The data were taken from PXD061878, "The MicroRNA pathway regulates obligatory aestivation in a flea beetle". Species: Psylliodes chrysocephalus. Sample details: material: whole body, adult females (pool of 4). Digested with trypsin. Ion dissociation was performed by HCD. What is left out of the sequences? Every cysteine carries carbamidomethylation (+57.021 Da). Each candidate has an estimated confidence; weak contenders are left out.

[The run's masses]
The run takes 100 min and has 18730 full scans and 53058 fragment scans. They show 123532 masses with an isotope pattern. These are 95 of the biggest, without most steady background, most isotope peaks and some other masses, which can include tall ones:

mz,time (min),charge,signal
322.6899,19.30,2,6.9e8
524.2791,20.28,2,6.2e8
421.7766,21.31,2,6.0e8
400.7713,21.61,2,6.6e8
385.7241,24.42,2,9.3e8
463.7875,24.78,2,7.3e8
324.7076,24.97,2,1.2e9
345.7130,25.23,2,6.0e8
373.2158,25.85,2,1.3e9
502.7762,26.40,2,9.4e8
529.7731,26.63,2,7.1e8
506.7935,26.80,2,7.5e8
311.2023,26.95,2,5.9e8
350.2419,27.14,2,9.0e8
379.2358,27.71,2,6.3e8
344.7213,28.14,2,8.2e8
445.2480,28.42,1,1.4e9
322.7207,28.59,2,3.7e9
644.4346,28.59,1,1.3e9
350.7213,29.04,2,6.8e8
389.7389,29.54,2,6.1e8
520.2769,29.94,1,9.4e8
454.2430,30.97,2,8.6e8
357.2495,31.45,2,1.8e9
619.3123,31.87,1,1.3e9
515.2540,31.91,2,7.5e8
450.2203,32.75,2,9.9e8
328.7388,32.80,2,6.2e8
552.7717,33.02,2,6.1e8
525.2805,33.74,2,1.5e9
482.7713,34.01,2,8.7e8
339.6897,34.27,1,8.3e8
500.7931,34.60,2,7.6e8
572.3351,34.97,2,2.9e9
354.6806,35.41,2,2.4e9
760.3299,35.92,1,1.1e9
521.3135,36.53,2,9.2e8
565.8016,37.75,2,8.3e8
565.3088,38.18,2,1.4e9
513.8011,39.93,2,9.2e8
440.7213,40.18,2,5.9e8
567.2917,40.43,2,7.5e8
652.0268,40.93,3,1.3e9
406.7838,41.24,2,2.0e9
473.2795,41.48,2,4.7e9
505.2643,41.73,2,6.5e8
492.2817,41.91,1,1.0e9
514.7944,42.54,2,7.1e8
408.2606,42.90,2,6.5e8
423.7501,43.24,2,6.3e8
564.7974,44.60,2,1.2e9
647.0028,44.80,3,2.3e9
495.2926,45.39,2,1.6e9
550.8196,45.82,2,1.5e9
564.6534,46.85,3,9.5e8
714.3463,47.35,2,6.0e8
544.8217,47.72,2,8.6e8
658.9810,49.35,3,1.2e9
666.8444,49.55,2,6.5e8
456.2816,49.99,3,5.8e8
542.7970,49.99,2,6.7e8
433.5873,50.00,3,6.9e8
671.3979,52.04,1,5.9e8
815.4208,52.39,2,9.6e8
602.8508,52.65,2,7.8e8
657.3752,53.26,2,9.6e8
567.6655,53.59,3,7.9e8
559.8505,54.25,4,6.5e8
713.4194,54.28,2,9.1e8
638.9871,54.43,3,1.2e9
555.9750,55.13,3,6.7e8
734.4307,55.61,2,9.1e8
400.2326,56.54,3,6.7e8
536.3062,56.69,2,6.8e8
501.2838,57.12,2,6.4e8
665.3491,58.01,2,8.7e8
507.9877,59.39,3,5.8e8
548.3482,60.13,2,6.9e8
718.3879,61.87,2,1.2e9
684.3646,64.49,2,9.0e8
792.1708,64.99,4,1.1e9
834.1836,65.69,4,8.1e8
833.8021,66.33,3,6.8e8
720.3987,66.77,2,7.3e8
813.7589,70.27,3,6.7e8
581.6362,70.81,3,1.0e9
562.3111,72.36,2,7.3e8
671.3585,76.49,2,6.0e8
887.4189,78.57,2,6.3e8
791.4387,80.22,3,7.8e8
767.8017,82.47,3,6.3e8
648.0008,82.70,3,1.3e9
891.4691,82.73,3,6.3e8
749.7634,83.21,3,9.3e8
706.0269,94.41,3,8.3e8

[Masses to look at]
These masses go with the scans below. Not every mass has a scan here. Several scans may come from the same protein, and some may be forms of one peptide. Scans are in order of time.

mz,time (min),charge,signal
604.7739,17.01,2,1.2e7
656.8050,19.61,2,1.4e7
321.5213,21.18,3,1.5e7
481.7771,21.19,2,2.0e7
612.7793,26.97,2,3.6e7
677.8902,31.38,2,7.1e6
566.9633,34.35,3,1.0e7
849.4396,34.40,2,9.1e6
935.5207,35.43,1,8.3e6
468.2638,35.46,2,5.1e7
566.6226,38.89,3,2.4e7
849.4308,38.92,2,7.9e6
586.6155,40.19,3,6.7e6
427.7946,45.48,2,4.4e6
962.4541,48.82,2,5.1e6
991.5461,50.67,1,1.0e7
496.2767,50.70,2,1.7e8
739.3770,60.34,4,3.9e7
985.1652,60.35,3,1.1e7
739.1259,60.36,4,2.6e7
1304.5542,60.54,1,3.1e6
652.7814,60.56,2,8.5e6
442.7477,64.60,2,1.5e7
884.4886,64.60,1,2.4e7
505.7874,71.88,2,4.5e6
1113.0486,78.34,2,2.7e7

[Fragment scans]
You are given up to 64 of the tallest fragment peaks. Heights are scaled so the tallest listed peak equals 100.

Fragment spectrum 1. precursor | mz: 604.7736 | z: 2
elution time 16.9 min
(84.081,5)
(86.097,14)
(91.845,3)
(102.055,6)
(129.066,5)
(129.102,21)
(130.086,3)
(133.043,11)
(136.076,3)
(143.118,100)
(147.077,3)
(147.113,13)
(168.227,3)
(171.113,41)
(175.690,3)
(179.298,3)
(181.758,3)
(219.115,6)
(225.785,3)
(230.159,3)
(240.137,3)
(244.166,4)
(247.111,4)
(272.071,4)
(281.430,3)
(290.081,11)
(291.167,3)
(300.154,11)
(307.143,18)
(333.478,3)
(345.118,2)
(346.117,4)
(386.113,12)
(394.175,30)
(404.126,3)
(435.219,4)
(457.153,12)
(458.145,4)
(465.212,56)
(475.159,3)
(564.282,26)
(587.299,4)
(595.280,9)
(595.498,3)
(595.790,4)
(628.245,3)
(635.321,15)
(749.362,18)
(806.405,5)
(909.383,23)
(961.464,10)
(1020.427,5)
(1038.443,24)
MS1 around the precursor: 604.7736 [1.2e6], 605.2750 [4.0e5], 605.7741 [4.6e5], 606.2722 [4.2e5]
Peptide call: GIECNAVASCK
Confidence: almost certain
Runners-up: none found
Peak assignments:
147.113 y1
307.143 y2
394.175 y3
465.212 y4
564.282 y5
635.321 y6
749.362 y7
909.383 y8
1038.443 y9
171.113 b2
300.154 b3
129.102 y1-H2O
130.086 y1-NH3
1020.427 y9-H2O
628.245 b6-NH3
143.118 a2
272.071 int. EC-H2O
290.081 int. EC
346.117 int. CNA
386.113 int. ECN-H2O
404.126 int. ECN
475.159 int. ECNA
84.081 imm K-NH3
86.097 imm L/I
102.055 imm E
133.043 imm C(cam)

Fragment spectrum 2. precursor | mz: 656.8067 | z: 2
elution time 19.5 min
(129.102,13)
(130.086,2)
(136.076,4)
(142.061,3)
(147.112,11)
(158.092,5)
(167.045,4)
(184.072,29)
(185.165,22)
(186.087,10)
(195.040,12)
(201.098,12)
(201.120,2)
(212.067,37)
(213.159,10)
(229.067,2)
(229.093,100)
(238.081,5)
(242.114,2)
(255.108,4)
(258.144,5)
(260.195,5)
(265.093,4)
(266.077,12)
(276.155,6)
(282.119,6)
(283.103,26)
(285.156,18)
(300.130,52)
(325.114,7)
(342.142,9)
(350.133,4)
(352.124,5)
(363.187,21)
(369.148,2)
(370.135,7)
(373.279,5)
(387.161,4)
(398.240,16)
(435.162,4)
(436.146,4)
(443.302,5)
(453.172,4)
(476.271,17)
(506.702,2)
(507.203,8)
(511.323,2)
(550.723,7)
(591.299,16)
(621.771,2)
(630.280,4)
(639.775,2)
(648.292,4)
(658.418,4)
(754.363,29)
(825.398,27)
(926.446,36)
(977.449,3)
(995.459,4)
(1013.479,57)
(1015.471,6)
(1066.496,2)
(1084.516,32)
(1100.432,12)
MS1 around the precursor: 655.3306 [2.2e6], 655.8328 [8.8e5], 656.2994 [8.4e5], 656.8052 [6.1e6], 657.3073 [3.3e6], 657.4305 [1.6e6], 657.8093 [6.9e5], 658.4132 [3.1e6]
Peptide call: NNASTAYDLSEK
Confidence: almost certain
Runners-up: none found
Peak assignments:
147.112 y1
276.155 y2
363.187 y3
476.271 y4
591.299 y5
754.363 y6
825.398 y7
926.446 y8
1013.479 y9
1084.516 y10
229.093 b2
300.130 b3
387.161 b4
129.102 y1-H2O
130.086 y1-NH3
258.144 y2-H2O
995.459 y9-H2O
1066.496 y10-H2O
212.067 b2-NH3
282.119 b3-H2O
283.103 b3-NH3
369.148 b4-H2O
370.135 b4-NH3
201.098 a2
648.292 precursor-NH3 2+
158.092 int. NA-CO
186.087 int. NA
350.133 int. AYD
136.076 imm Y

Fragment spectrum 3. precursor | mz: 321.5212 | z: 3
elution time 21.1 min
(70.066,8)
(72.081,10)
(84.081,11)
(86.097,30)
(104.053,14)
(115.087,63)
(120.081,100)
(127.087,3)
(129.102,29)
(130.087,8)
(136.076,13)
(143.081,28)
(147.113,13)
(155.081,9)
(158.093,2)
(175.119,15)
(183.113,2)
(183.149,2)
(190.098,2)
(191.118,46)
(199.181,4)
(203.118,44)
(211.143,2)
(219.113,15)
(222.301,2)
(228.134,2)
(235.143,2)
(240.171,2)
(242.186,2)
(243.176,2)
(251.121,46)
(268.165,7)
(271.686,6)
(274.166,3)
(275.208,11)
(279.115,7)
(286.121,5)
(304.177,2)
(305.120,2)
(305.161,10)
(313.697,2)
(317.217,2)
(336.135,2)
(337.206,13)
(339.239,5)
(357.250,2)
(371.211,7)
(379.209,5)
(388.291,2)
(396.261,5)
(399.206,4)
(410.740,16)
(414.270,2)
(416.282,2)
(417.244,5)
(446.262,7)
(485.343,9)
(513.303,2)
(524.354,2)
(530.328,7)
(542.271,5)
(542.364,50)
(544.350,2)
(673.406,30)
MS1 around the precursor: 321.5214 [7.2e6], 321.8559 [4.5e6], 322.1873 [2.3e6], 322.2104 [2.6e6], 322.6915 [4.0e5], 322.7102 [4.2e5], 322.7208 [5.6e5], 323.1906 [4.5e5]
Peptide call: AAFMGPLKK
Confidence: almost certain
Runners-up: none found
Peak assignments:
147.113 y1
275.208 y2
388.291 y3
485.343 y4
243.176 y4 2+
542.364 y5
271.686 y5 2+
673.406 y6
337.206 y6 2+
410.740 y7 2+
446.262 y8 2+
143.081 b2
129.102 y1-H2O
130.087 y1-NH3
115.087 a2
127.087 int. GP-CO
155.081 int. GP
183.149 int. PL-CO
191.118 int. AF-CO
211.143 int. PL
219.113 int. AF
242.186 int. LK
251.121 int. FM-CO
268.165 int. GPL
279.115 int. FM
286.121 int. MGP
336.135 int. FMG
339.239 int. PLK
396.261 int. GPLK
399.206 int. MGPL
70.066 imm P
84.081 imm K-NH3
86.097 imm L/I
104.053 imm M
120.081 imm F

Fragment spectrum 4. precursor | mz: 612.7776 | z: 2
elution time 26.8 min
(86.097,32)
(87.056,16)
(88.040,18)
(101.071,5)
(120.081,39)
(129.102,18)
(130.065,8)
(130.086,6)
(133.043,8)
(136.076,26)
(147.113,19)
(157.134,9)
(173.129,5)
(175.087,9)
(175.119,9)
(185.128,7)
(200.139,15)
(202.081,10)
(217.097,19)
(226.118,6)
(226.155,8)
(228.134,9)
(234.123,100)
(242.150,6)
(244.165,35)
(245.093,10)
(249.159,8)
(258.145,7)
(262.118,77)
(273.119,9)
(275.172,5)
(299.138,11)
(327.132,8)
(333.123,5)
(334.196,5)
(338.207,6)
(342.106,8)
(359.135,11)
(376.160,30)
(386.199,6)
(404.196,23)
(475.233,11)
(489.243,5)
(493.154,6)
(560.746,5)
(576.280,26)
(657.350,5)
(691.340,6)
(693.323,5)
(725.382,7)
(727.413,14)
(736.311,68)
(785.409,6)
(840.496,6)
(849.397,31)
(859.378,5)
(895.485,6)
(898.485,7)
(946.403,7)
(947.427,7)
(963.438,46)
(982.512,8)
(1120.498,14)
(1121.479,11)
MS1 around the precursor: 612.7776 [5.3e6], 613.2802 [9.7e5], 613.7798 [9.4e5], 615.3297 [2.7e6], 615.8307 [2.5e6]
Peptide call: NFNICTACPK
Confidence: almost certain
Runners-up: none found
Peak assignments:
147.113 y1
244.165 y2
404.196 y3
475.233 y4
576.280 y5
736.311 y6
849.397 y7
963.438 y8
262.118 b2
376.160 b3
489.243 b4
129.102 y1-H2O
130.086 y1-NH3
226.155 y2-H2O
946.403 y8-NH3
245.093 b2-NH3
359.135 b3-NH3
87.056 a1
234.123 a2
200.139 int. NI-CO
228.134 int. NI
333.123 int. CTA
493.154 int. CTAC
86.097 imm L/I
120.081 imm F
133.043 imm C(cam)

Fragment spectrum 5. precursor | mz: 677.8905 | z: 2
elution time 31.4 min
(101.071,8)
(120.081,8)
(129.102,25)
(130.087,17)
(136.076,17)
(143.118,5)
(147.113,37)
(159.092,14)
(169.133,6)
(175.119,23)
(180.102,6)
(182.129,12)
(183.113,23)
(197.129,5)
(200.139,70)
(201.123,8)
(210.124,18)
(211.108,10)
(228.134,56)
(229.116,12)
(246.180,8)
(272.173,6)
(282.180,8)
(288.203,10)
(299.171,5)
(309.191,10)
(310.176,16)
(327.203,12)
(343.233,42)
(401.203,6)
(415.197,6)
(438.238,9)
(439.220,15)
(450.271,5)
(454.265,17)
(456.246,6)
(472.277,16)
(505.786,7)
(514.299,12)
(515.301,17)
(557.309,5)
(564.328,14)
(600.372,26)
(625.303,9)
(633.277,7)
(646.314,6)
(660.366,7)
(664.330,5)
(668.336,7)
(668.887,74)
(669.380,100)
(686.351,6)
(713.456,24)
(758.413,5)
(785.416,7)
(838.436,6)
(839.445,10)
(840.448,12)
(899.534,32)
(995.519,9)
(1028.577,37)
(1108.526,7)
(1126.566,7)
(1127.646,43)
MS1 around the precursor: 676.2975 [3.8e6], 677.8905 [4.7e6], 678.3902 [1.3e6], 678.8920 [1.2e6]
Peptide call: QVVEWIKEPVK
Confidence: almost certain
Runners-up: none found
Peak assignments:
147.113 y1
246.180 y2
343.233 y3
472.277 y4
600.372 y5
713.456 y6
899.534 y7
450.271 y7 2+
1028.577 y8
1127.646 y9
564.328 y9 2+
228.134 b2
327.203 b3
456.246 b4
129.102 y1-H2O
130.087 y1-NH3
454.265 y4-H2O
505.786 y8-H2O 2+
210.124 b2-H2O
211.108 b2-NH3
309.191 b3-H2O
310.176 b3-NH3
438.238 b4-H2O
439.220 b4-NH3
625.303 b5-NH3
995.519 b8-NH3
101.071 a1
200.139 a2
668.887 precursor-H2O 2+
669.380 precursor-NH3 2+
169.133 int. PV-CO
197.129 int. PV
201.123 int. VE-CO
229.116 int. VE
415.197 int. VEW
557.309 int. EWIK
159.092 imm W

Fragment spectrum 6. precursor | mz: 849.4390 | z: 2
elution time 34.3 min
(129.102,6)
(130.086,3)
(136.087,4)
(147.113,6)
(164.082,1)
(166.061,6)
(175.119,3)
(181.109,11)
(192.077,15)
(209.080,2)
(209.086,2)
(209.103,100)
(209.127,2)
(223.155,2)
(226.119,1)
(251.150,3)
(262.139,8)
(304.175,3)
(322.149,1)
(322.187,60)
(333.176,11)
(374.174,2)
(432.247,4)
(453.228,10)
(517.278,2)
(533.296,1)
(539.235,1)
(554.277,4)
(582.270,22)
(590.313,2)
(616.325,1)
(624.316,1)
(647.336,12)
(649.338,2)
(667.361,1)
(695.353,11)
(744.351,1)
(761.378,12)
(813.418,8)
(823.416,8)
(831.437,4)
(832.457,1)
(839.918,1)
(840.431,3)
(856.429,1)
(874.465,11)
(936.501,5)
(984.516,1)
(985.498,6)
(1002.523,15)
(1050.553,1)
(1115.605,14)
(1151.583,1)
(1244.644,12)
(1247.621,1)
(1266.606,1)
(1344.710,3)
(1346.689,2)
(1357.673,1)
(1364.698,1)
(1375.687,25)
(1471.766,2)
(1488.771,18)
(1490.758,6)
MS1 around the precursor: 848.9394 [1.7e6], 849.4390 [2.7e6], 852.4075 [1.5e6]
Peptide call: AHIMEIQLNGGTVADK with an M+1 precursor
Confidence: almost certain
Runners-up: none found
Peak assignments:
147.113 y1
262.139 y2
333.176 y3
432.247 y4
533.296 y5
590.313 y6
647.336 y7
761.378 y8
874.465 y9
1002.523 y10
1115.605 y11
1244.644 y12
1375.687 y13
1488.771 y14
813.418 y15 2+
209.103 b2
322.187 b3
453.228 b4
582.270 b5
695.353 b6
823.416 b7
936.501 b8
1364.698 b13
129.102 y1-H2O
130.086 y1-NH3
744.351 y8-NH3
984.516 y10-H2O
985.498 y10-NH3
1357.673 y13-H2O
304.175 b3-H2O
1247.621 b12-H2O
624.316 b12-H2O 2+
1346.689 b13-H2O
181.109 a2
554.277 a5
667.361 a6
840.431 precursor-NH3 2+
223.155 int. HI-CO
251.150 int. HI
374.174 int. IME

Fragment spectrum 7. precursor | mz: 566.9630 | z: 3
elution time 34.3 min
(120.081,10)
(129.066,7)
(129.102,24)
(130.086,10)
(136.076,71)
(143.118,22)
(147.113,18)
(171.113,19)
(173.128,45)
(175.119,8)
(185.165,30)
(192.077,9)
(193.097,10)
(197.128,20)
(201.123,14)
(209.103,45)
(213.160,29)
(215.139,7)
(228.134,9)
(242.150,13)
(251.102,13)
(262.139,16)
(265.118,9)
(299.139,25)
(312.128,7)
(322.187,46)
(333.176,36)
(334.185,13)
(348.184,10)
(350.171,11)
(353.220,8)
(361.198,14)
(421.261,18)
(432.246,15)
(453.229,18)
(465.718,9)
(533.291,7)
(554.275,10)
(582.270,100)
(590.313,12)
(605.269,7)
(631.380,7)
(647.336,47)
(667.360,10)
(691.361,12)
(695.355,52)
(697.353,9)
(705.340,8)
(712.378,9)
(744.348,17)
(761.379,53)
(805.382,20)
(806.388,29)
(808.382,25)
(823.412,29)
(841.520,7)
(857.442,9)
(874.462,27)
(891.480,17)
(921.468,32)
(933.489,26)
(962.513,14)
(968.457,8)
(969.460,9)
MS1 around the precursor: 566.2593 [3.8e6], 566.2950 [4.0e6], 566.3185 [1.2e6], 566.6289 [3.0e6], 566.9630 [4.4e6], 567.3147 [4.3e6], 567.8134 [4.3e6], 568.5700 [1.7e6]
Peptide call: AHIMEIQLNGGTVADK with an M+2 precursor
Confidence: almost certain
Runners-up: none found
Peak assignments:
147.113 y1
262.139 y2
333.176 y3
432.246 y4
533.291 y5
590.313 y6
647.336 y7
761.379 y8
874.462 y9
209.103 b2
322.187 b3
453.229 b4
582.270 b5
695.355 b6
348.184 b6 2+
823.412 b7
129.102 y1-H2O
130.086 y1-NH3
744.348 y8-NH3
857.442 y9-NH3
806.388 b7-NH3
554.275 a5
667.360 a6
143.118 int. VA-CO
171.113 int. VA
173.128 int. TV-CO
201.123 int. TV
228.134 int. LN
242.150 int. IQ

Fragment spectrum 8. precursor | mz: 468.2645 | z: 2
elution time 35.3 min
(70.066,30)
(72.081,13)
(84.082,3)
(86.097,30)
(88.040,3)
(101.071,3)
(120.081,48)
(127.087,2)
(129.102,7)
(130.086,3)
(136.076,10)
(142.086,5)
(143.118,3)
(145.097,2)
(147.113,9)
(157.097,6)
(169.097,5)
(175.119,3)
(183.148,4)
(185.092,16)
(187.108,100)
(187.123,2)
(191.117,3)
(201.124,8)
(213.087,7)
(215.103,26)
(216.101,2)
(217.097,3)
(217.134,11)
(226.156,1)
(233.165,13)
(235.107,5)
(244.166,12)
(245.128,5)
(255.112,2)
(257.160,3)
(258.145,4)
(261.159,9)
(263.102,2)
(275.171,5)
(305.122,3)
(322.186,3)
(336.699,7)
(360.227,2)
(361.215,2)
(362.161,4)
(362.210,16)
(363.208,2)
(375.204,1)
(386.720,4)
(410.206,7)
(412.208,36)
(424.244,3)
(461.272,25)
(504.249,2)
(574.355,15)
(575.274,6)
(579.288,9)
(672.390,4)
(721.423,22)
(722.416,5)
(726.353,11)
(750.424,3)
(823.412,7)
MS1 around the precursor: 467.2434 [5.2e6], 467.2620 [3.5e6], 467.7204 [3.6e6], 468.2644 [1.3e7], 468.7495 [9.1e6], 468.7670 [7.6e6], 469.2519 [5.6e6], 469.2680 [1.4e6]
Peptide call: DVFLVSQK
Confidence: almost certain
Runners-up: none found
Peak assignments:
147.113 y1
275.171 y2
461.272 y4
574.355 y5
721.423 y6
361.215 y6 2+
215.103 b2
129.102 y1-H2O
130.086 y1-NH3
257.160 y2-H2O
258.145 y2-NH3
88.040 a1
187.108 a2
233.165 int. FL-CO
261.159 int. FL
360.227 int. VFL
72.081 imm V
84.082 imm K-NH3
86.097 imm L/I
101.071 imm Q
120.081 imm F

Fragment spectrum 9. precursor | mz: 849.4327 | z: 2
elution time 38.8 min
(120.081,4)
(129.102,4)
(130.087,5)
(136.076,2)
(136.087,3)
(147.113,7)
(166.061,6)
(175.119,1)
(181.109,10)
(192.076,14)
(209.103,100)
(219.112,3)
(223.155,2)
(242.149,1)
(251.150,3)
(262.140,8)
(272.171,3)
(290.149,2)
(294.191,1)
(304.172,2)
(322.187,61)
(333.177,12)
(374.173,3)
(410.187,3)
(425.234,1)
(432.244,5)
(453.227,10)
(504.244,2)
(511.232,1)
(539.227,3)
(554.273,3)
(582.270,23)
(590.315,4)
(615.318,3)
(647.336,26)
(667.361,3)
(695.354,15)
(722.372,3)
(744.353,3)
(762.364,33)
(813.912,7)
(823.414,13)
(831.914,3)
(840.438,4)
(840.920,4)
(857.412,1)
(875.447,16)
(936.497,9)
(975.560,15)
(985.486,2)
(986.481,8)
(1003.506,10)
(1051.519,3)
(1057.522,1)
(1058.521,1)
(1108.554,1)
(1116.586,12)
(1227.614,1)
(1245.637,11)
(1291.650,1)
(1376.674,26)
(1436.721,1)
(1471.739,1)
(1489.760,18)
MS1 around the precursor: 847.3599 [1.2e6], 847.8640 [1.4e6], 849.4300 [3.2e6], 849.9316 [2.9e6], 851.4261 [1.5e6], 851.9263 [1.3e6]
Peptide call: AHIMEIQLN(deam)GGTVADK
Confidence: almost certain
Runners-up: none found
Peak assignments:
147.113 y1
262.140 y2
333.177 y3
432.244 y4
590.315 y6
647.336 y7
762.364 y8
875.447 y9
1003.506 y10
1116.586 y11
1245.637 y12
1376.674 y13
1489.760 y14
813.912 y15 2+
209.103 b2
322.187 b3
453.227 b4
582.270 b5
695.354 b6
823.414 b7
936.497 b8
1051.519 b9
1108.554 b10
1436.721 b14
129.102 y1-H2O
130.087 y1-NH3
744.353 y8-H2O
985.486 y10-H2O
986.481 y10-NH3
1227.614 y12-H2O
1471.739 y14-H2O
181.109 a2
294.191 a3
425.234 a4
554.273 a5
667.361 a6
840.920 precursor-NH3 2+
223.155 int. HI-CO
242.149 int. IQ
251.150 int. HI
374.173 int. IME
511.232 int. HIME

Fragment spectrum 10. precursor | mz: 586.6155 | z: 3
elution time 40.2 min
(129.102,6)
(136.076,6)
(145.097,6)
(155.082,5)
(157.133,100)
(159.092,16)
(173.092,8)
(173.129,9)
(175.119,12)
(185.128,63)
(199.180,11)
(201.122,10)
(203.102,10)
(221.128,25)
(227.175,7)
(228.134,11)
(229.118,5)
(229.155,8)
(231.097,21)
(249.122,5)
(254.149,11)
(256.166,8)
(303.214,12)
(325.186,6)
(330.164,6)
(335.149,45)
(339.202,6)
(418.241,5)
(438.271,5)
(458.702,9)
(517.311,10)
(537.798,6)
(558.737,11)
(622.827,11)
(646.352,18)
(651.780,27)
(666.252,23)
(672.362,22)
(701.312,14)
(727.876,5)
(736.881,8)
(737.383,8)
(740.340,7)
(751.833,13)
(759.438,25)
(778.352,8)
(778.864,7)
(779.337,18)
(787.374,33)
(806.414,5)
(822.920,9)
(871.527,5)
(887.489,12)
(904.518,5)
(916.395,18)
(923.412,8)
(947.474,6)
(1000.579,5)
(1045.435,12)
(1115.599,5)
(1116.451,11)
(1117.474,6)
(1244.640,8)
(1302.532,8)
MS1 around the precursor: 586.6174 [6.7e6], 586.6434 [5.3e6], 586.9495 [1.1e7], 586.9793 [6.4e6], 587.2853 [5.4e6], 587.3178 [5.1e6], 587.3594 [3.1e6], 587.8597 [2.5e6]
Peptide call: ALATVWAEHLSEDCR
Confidence: almost certain
Runners-up: none found
Peak assignments:
175.119 y1
335.149 y2
666.252 y5
779.337 y6
916.395 y7
458.702 y7 2+
1045.435 y8
558.737 y9 2+
651.780 y10 2+
701.312 y11 2+
751.833 y12 2+
185.128 b2
256.166 b3
778.352 y13-H2O 2+
339.202 b4-H2O
438.271 b5-H2O
157.133 a2
145.097 int. AT-CO
155.082 int. AT-H2O
173.092 int. AT
173.129 int. TV-CO
201.122 int. TV
330.164 int. LSE
159.092 imm W

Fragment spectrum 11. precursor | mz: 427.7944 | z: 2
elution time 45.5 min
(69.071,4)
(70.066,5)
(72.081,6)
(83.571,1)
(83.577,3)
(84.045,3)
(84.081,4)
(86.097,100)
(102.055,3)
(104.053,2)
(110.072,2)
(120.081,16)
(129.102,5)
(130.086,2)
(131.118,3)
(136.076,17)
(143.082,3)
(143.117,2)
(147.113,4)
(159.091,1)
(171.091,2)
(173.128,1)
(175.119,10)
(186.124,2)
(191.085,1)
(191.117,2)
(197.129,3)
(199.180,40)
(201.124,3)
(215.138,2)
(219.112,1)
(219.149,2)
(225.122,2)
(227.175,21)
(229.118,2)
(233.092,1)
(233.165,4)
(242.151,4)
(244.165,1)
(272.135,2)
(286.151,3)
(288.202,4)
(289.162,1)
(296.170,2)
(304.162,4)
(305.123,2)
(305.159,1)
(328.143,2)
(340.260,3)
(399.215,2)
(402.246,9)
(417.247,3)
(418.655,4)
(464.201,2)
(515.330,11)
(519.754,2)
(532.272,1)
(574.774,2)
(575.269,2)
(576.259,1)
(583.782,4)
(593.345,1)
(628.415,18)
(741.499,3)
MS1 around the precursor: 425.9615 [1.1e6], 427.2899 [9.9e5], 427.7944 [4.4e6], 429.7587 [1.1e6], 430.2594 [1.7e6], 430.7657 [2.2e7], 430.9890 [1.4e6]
Peptide call: ILLLINR
Confidence: highly likely
Runners-up: LLLLINR (less likely)
These differ only by I and L, which have the same mass.
Peak assignments for the first candidate:
175.119 y1
289.162 y2
402.246 y3
515.330 y4
628.415 y5
741.499 y6
227.175 b2
340.260 b3
272.135 y2-NH3
199.180 a2
86.097 imm L/I

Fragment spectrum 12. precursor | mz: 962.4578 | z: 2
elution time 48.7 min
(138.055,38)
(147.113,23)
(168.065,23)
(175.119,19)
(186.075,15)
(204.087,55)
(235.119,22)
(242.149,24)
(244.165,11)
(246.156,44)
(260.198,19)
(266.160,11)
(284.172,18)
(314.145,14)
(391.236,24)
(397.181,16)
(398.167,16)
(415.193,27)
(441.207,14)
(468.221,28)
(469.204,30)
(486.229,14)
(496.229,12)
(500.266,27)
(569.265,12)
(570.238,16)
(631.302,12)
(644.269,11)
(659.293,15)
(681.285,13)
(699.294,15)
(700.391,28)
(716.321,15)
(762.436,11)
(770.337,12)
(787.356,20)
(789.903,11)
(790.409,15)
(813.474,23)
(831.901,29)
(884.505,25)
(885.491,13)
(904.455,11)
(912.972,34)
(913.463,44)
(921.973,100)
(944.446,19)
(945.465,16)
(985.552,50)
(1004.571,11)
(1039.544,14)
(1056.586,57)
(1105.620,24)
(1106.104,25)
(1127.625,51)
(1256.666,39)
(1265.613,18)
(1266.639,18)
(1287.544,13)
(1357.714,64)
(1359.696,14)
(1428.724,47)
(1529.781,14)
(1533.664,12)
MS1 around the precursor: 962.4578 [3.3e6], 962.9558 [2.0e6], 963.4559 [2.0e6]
Peptide call: GGFPHYGEVNNDFVMIK
Confidence: highly likely
Runners-up: none found
Peak assignments:
147.113 y1
260.198 y2
391.236 y3
1265.613 y11
831.901 y14 2+
496.229 b5
659.293 b6
716.321 b7
1287.544 b12
644.269 b12 2+
1533.664 b14
631.302 a6

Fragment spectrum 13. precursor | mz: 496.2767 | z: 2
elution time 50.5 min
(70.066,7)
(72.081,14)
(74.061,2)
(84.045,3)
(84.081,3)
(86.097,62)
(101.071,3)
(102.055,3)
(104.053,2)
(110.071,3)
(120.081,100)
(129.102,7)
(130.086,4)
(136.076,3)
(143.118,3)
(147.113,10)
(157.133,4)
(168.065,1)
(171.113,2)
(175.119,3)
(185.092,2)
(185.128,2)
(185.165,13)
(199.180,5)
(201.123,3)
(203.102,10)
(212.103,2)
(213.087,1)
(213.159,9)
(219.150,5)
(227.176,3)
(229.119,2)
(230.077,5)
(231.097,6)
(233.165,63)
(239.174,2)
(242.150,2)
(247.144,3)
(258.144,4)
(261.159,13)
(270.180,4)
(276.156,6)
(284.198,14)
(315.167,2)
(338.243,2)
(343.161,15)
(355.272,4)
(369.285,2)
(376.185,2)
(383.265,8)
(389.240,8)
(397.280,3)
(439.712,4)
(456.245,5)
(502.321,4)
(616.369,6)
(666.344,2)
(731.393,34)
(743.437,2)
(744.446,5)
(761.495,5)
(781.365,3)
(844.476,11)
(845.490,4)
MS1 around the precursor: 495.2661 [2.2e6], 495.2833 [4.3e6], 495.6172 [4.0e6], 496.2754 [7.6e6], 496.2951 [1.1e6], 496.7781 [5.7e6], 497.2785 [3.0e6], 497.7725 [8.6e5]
Peptide call: FLDNLLEK
Confidence: almost certain
Runners-up: none found
Peak assignments:
147.113 y1
276.156 y2
389.240 y3
502.321 y4
616.369 y5
731.393 y6
844.476 y7
261.159 b2
376.185 b3
129.102 y1-H2O
130.086 y1-NH3
258.144 y2-H2O
233.165 a2
199.180 int. LL-CO
201.123 int. LD-CO
227.176 int. LL
229.119 int. LD
230.077 int. DN
343.161 int. LDN
456.245 int. LDNL
84.045 imm E-H2O
84.081 imm K-NH3
86.097 imm L/I
102.055 imm E
120.081 imm F

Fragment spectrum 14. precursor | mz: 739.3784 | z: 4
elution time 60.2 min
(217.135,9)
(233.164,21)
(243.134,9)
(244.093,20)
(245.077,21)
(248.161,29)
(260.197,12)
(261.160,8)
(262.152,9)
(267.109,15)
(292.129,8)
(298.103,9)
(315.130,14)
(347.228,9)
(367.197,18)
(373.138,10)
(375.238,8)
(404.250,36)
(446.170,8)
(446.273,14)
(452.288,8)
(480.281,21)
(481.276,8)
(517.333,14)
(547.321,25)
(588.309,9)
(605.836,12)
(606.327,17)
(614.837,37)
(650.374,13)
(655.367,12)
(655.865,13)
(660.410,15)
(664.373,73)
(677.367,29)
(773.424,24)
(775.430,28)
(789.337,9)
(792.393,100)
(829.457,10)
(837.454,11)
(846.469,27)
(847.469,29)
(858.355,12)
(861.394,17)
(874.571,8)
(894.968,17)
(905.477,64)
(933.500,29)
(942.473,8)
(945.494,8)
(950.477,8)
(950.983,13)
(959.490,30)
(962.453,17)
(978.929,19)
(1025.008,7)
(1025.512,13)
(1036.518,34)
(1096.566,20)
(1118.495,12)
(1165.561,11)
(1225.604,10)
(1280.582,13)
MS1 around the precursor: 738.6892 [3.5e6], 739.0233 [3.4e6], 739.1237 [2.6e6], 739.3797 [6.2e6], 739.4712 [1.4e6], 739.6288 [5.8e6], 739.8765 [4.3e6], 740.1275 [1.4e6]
Peptide call: EHLEKPIPVANVFAQDEMIDCIGVTK with an M+1 precursor
Confidence: almost certain
Runners-up: none found
Peak assignments:
248.161 y2
347.228 y3
404.250 y4
517.333 y5
677.367 y6
792.393 y7
905.477 y8
1036.518 y9
1165.561 y10
1280.582 y11
267.109 b2
847.469 b7
614.837 b11 2+
664.373 b12 2+
773.424 b14 2+
837.454 b15 2+
894.968 b16 2+
959.490 b17 2+
1025.008 b18 2+
829.457 b7-H2O
605.836 b11-H2O 2+
606.327 b11-NH3 2+
655.367 b12-H2O 2+
655.865 b12-NH3 2+
950.477 b17-H2O 2+
950.983 b17-NH3 2+
243.134 int. LE
244.093 int. QD
245.077 int. DE
315.130 int. AQD
373.138 int. QDE
446.170 int. DCIG
481.276 int. PVANV
1025.512 b18 2+ M+1

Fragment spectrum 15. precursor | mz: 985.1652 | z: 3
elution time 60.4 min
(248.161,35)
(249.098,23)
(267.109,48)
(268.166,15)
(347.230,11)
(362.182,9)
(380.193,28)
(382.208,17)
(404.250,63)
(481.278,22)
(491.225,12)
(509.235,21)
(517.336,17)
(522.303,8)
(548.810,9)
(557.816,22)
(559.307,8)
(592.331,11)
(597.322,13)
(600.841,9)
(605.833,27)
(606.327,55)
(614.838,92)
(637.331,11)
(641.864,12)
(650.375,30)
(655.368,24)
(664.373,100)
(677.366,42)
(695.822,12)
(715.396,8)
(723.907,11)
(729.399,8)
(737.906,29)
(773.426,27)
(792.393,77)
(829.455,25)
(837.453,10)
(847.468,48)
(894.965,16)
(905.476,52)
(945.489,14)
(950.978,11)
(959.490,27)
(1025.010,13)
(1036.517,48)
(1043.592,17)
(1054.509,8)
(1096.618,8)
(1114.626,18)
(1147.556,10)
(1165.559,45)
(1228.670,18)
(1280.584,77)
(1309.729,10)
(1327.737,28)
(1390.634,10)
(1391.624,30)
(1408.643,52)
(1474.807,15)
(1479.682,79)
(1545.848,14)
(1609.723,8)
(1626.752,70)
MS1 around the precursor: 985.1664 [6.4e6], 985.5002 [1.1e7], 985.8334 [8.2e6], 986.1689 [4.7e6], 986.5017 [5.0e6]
Peptide call: EHLEKPIPVANVFAQDEMIDCIGVTK
Confidence: almost certain
Runners-up: none found
Peak assignments:
248.161 y2
347.230 y3
404.250 y4
517.336 y5
677.366 y6
792.393 y7
905.476 y8
1036.517 y9
1165.559 y10
1280.584 y11
1408.643 y12
1479.682 y13
1626.752 y14
267.109 b2
380.193 b3
509.235 b4
637.331 b5
847.468 b7
1043.592 b9
522.303 b9 2+
1114.626 b10
557.816 b10 2+
1228.670 b11
614.838 b11 2+
1327.737 b12
664.373 b12 2+
1474.807 b13
737.906 b13 2+
1545.848 b14
773.426 b14 2+
837.453 b15 2+
894.965 b16 2+
959.490 b17 2+
1025.010 b18 2+
1147.556 y10-H2O
1390.634 y12-H2O
1391.624 y12-NH3
695.822 y12-H2O 2+
1609.723 y14-NH3
249.098 b2-H2O
362.182 b3-H2O
491.225 b4-H2O
829.455 b7-H2O
1096.618 b10-H2O
548.810 b10-H2O 2+
605.833 b11-H2O 2+
606.327 b11-NH3 2+
1309.729 b12-H2O
655.368 b12-H2O 2+
729.399 b13-NH3 2+
950.978 b17-NH3 2+
268.166 int. PVA
382.208 int. PVAN
481.278 int. PVANV

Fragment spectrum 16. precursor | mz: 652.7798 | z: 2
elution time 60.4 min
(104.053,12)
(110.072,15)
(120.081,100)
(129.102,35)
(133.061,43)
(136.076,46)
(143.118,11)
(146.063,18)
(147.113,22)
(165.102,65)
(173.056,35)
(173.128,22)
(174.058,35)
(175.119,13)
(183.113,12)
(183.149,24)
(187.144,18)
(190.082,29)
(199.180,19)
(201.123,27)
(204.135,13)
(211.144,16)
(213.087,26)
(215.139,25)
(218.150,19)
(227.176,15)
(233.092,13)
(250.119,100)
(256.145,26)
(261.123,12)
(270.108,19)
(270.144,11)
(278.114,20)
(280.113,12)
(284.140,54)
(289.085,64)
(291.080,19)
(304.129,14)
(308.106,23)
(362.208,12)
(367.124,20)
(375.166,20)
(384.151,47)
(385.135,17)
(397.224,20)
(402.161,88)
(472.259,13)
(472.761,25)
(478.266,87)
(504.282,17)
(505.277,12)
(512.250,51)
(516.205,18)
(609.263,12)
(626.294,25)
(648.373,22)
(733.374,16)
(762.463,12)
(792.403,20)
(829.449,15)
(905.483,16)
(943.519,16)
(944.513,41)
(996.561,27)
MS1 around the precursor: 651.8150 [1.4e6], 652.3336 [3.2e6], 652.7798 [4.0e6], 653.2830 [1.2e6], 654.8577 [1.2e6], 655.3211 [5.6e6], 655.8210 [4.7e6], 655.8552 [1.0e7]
Peptide call: NYPWLDNPDGN
Confidence: almost certain
Runners-up: none found
Peak assignments:
133.061 y1
190.082 y2
402.161 y4
516.205 y5
278.114 b2
375.166 b3
173.056 y2-NH3
384.151 y4-H2O
385.135 y4-NH3
250.119 a2
270.108 int. PDG
397.224 int. PWL
512.250 int. PWLD
626.294 int. PWLDN
136.076 imm Y

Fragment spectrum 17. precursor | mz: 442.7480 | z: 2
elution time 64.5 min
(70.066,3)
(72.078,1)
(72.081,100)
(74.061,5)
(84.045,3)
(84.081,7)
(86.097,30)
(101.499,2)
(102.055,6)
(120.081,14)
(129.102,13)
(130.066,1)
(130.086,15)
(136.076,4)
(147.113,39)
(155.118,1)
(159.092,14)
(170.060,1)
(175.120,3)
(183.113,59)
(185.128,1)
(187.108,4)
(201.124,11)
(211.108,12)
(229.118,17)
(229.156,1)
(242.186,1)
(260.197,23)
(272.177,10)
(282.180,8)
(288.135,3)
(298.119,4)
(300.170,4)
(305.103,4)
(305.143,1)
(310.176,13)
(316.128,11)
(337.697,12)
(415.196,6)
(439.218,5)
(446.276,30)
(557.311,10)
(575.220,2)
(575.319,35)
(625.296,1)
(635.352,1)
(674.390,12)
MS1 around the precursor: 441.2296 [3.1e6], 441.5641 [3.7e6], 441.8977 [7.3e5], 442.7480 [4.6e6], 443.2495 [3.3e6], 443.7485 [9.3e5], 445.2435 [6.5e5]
Peptide call: (pyro)-QVVEWIK
Confidence: almost certain
Runners-up: none found
Peak assignments:
147.113 y1
260.197 y2
446.276 y3
575.319 y4
674.390 y5
337.697 y5 2+
211.108 b2
310.176 b3
439.218 b4
625.296 b5
129.102 y1-H2O
130.086 y1-NH3
242.186 y2-H2O
557.311 y4-H2O
84.045 a1
183.113 a2
282.180 a3
201.124 int. VE-CO
229.118 int. VE
272.177 int. WI-CO
288.135 int. EW-CO
298.119 int. EW-H2O
300.170 int. WI
316.128 int. EW
415.196 int. VEW
72.081 imm V
84.081 imm K-NH3
86.097 imm L/I
102.055 imm E
159.092 imm W

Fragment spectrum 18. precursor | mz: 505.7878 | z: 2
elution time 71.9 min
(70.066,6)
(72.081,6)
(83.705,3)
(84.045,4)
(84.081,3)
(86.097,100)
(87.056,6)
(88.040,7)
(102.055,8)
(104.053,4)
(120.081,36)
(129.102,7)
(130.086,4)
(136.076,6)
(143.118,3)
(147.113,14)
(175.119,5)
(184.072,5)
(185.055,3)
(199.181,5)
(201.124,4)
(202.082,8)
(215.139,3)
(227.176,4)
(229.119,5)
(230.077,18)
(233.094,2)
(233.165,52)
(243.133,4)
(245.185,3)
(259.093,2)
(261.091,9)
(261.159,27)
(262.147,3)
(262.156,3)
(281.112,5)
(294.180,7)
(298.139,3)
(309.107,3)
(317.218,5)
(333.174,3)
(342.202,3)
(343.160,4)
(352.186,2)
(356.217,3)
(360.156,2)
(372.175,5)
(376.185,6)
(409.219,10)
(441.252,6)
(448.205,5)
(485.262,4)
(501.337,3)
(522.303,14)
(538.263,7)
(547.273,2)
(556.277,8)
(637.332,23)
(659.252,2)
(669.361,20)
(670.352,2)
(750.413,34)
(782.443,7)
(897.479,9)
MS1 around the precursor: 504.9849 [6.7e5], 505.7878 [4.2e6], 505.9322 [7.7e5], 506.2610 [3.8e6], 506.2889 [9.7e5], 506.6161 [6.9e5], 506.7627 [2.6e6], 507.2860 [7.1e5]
Peptide call: LFIDLFSR
Confidence: almost certain
Runners-up: none found
Peak assignments:
175.119 y1
409.219 y3
522.303 y4
637.332 y5
750.413 y6
897.479 y7
261.159 b2
233.165 a2
201.124 int. ID-CO
229.119 int. ID
342.202 int. IDL
376.185 int. FID
86.097 imm L/I
88.040 imm D
120.081 imm F
Probable co-eluting peptide: NDILDFFK (2+), giving y1 147.113, b2 230.077, y2 294.180, b3 343.160, y3 441.252, y4 556.277, y5 669.361, y6 782.443

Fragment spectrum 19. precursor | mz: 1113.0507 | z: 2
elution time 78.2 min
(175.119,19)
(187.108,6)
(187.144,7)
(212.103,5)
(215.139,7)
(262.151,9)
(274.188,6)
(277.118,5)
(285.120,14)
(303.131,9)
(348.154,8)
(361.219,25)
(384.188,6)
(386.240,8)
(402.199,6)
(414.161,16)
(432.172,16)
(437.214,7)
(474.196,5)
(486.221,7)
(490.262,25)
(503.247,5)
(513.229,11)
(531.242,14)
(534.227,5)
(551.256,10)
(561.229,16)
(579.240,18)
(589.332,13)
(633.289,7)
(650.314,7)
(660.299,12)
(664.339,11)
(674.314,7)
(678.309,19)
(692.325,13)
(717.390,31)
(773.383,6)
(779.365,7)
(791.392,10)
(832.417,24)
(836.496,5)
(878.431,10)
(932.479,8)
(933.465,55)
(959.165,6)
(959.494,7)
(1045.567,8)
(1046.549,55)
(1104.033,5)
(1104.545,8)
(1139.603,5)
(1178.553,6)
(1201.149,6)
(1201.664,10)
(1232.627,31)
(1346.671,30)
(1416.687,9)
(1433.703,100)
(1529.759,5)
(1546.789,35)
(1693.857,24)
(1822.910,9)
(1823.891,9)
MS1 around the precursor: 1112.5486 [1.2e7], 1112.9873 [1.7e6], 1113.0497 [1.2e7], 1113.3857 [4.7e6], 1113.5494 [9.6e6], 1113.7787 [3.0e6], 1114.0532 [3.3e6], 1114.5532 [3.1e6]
Peptide call: VSGSAEFISNWLTDQVESVR with an M+1 precursor
Confidence: almost certain
Runners-up: none found
Peak assignments:
175.119 y1
274.188 y2
361.219 y3
490.262 y4
589.332 y5
717.390 y6
832.417 y7
933.465 y8
1046.549 y9
1232.627 y10
1346.671 y11
1433.703 y12
1546.789 y13
1693.857 y14
1822.910 y15
187.108 b2
402.199 b5
531.242 b6
678.309 b7
791.392 b8
878.431 b9
1178.553 b11
1416.687 y12-NH3
1529.759 y13-NH3
384.188 b5-H2O
513.229 b6-H2O
660.299 b7-H2O
773.383 b8-H2O
503.247 a6
650.314 a7
1104.033 precursor-NH3 2+
187.144 int. LT-CO
215.139 int. LT
277.118 int. EF
303.131 int. SGSA
348.154 int. AEF

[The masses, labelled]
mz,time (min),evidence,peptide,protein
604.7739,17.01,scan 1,GIECNAVASCK,NodB homology domain-containing protein (A0A9P0CCV0)
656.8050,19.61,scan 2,NNASTAYDLSEK,60S ribosomal protein L3 (A0A9P0CJ05)
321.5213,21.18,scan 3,AAFMGPLKK,60S ribosomal protein L3 (A0A9P0CJ05)
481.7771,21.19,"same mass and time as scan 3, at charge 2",AAFMGPLKK,60S ribosomal protein L3 (A0A9P0CJ05)
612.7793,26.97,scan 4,NFNICTACPK,NodB homology domain-containing protein (A0A9P0CCV0)
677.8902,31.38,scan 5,QVVEWIKEPVK,NodB homology domain-containing protein (A0A9P0CCV0)
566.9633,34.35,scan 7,AHIMEIQLNGGTVADK with an M+2 precursor,60S ribosomal protein L3 (A0A9P0CJ05)
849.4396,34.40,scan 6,AHIMEIQLNGGTVADK with an M+1 precursor,60S ribosomal protein L3 (A0A9P0CJ05)
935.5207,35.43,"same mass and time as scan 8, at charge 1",DVFLVSQK,NodB homology domain-containing protein (A0A9P0CCV0)
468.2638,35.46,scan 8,DVFLVSQK,NodB homology domain-containing protein (A0A9P0CCV0)
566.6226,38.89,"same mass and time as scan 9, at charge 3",AHIMEIQLN(deam)GGTVADK,60S ribosomal protein L3 (A0A9P0CJ05)
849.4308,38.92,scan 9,AHIMEIQLN(deam)GGTVADK,60S ribosomal protein L3 (A0A9P0CJ05)
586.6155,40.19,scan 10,ALATVWAEHLSEDCR,60S ribosomal protein L3 (A0A9P0CJ05)
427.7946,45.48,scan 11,ILLLINR,SH3 domain-containing protein (A0A9P0G8U4)
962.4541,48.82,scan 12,GGFPHYGEVNNDFVMIK,60S ribosomal protein L3 (A0A9P0CJ05)
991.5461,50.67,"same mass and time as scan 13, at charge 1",FLDNLLEK,NodB homology domain-containing protein (A0A9P0CCV0)
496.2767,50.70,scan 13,FLDNLLEK,NodB homology domain-containing protein (A0A9P0CCV0)
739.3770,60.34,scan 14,EHLEKPIPVANVFAQDEMIDCIGVTK with an M+1 precursor,60S ribosomal protein L3 (A0A9P0CJ05)
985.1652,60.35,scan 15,EHLEKPIPVANVFAQDEMIDCIGVTK,60S ribosomal protein L3 (A0A9P0CJ05)
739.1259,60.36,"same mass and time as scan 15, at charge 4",EHLEKPIPVANVFAQDEMIDCIGVTK,60S ribosomal protein L3 (A0A9P0CJ05)
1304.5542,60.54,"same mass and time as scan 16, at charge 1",NYPWLDNPDGN,NodB homology domain-containing protein (A0A9P0CCV0)
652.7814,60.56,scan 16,NYPWLDNPDGN,NodB homology domain-containing protein (A0A9P0CCV0)
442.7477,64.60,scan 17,(pyro)-QVVEWIK,NodB homology domain-containing protein (A0A9P0CCV0)
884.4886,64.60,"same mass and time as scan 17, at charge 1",(pyro)-QVVEWIK,NodB homology domain-containing protein (A0A9P0CCV0)
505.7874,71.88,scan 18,LFIDLFSR,SH3 domain-containing protein (A0A9P0G8U4)
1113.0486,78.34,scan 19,VSGSAEFISNWLTDQVESVR with an M+1 precursor,NodB homology domain-containing protein (A0A9P0CCV0)

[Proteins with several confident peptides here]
- Scans 1, 4, 5, 8, 13, 16, 17 and 19: 8 peptides of NodB homology domain-containing protein (PSYICH_LOCUS74, A0A9P0CCV0). These scans cover residues 235-265, 294-301, 303-321 and 352-372 of its 372 residues.
- Scans 2, 3, 6, 7, 9, 10, 12, 14 and 15: 6 peptides of 60S ribosomal protein L3 (PSYICH_LOCUS1851, A0A9P0CJ05). These scans cover residues 49-63, 126-141, 147-172, 249-260, 266-282 and 334-342 of its 361 residues.
- Scans 11 and 18: 2 peptides of SH3 domain-containing protein (PSYICH_LOCUS1959, A0A9P0G8U4). These scans cover residues 494-500 and 521-528 of its 621 residues.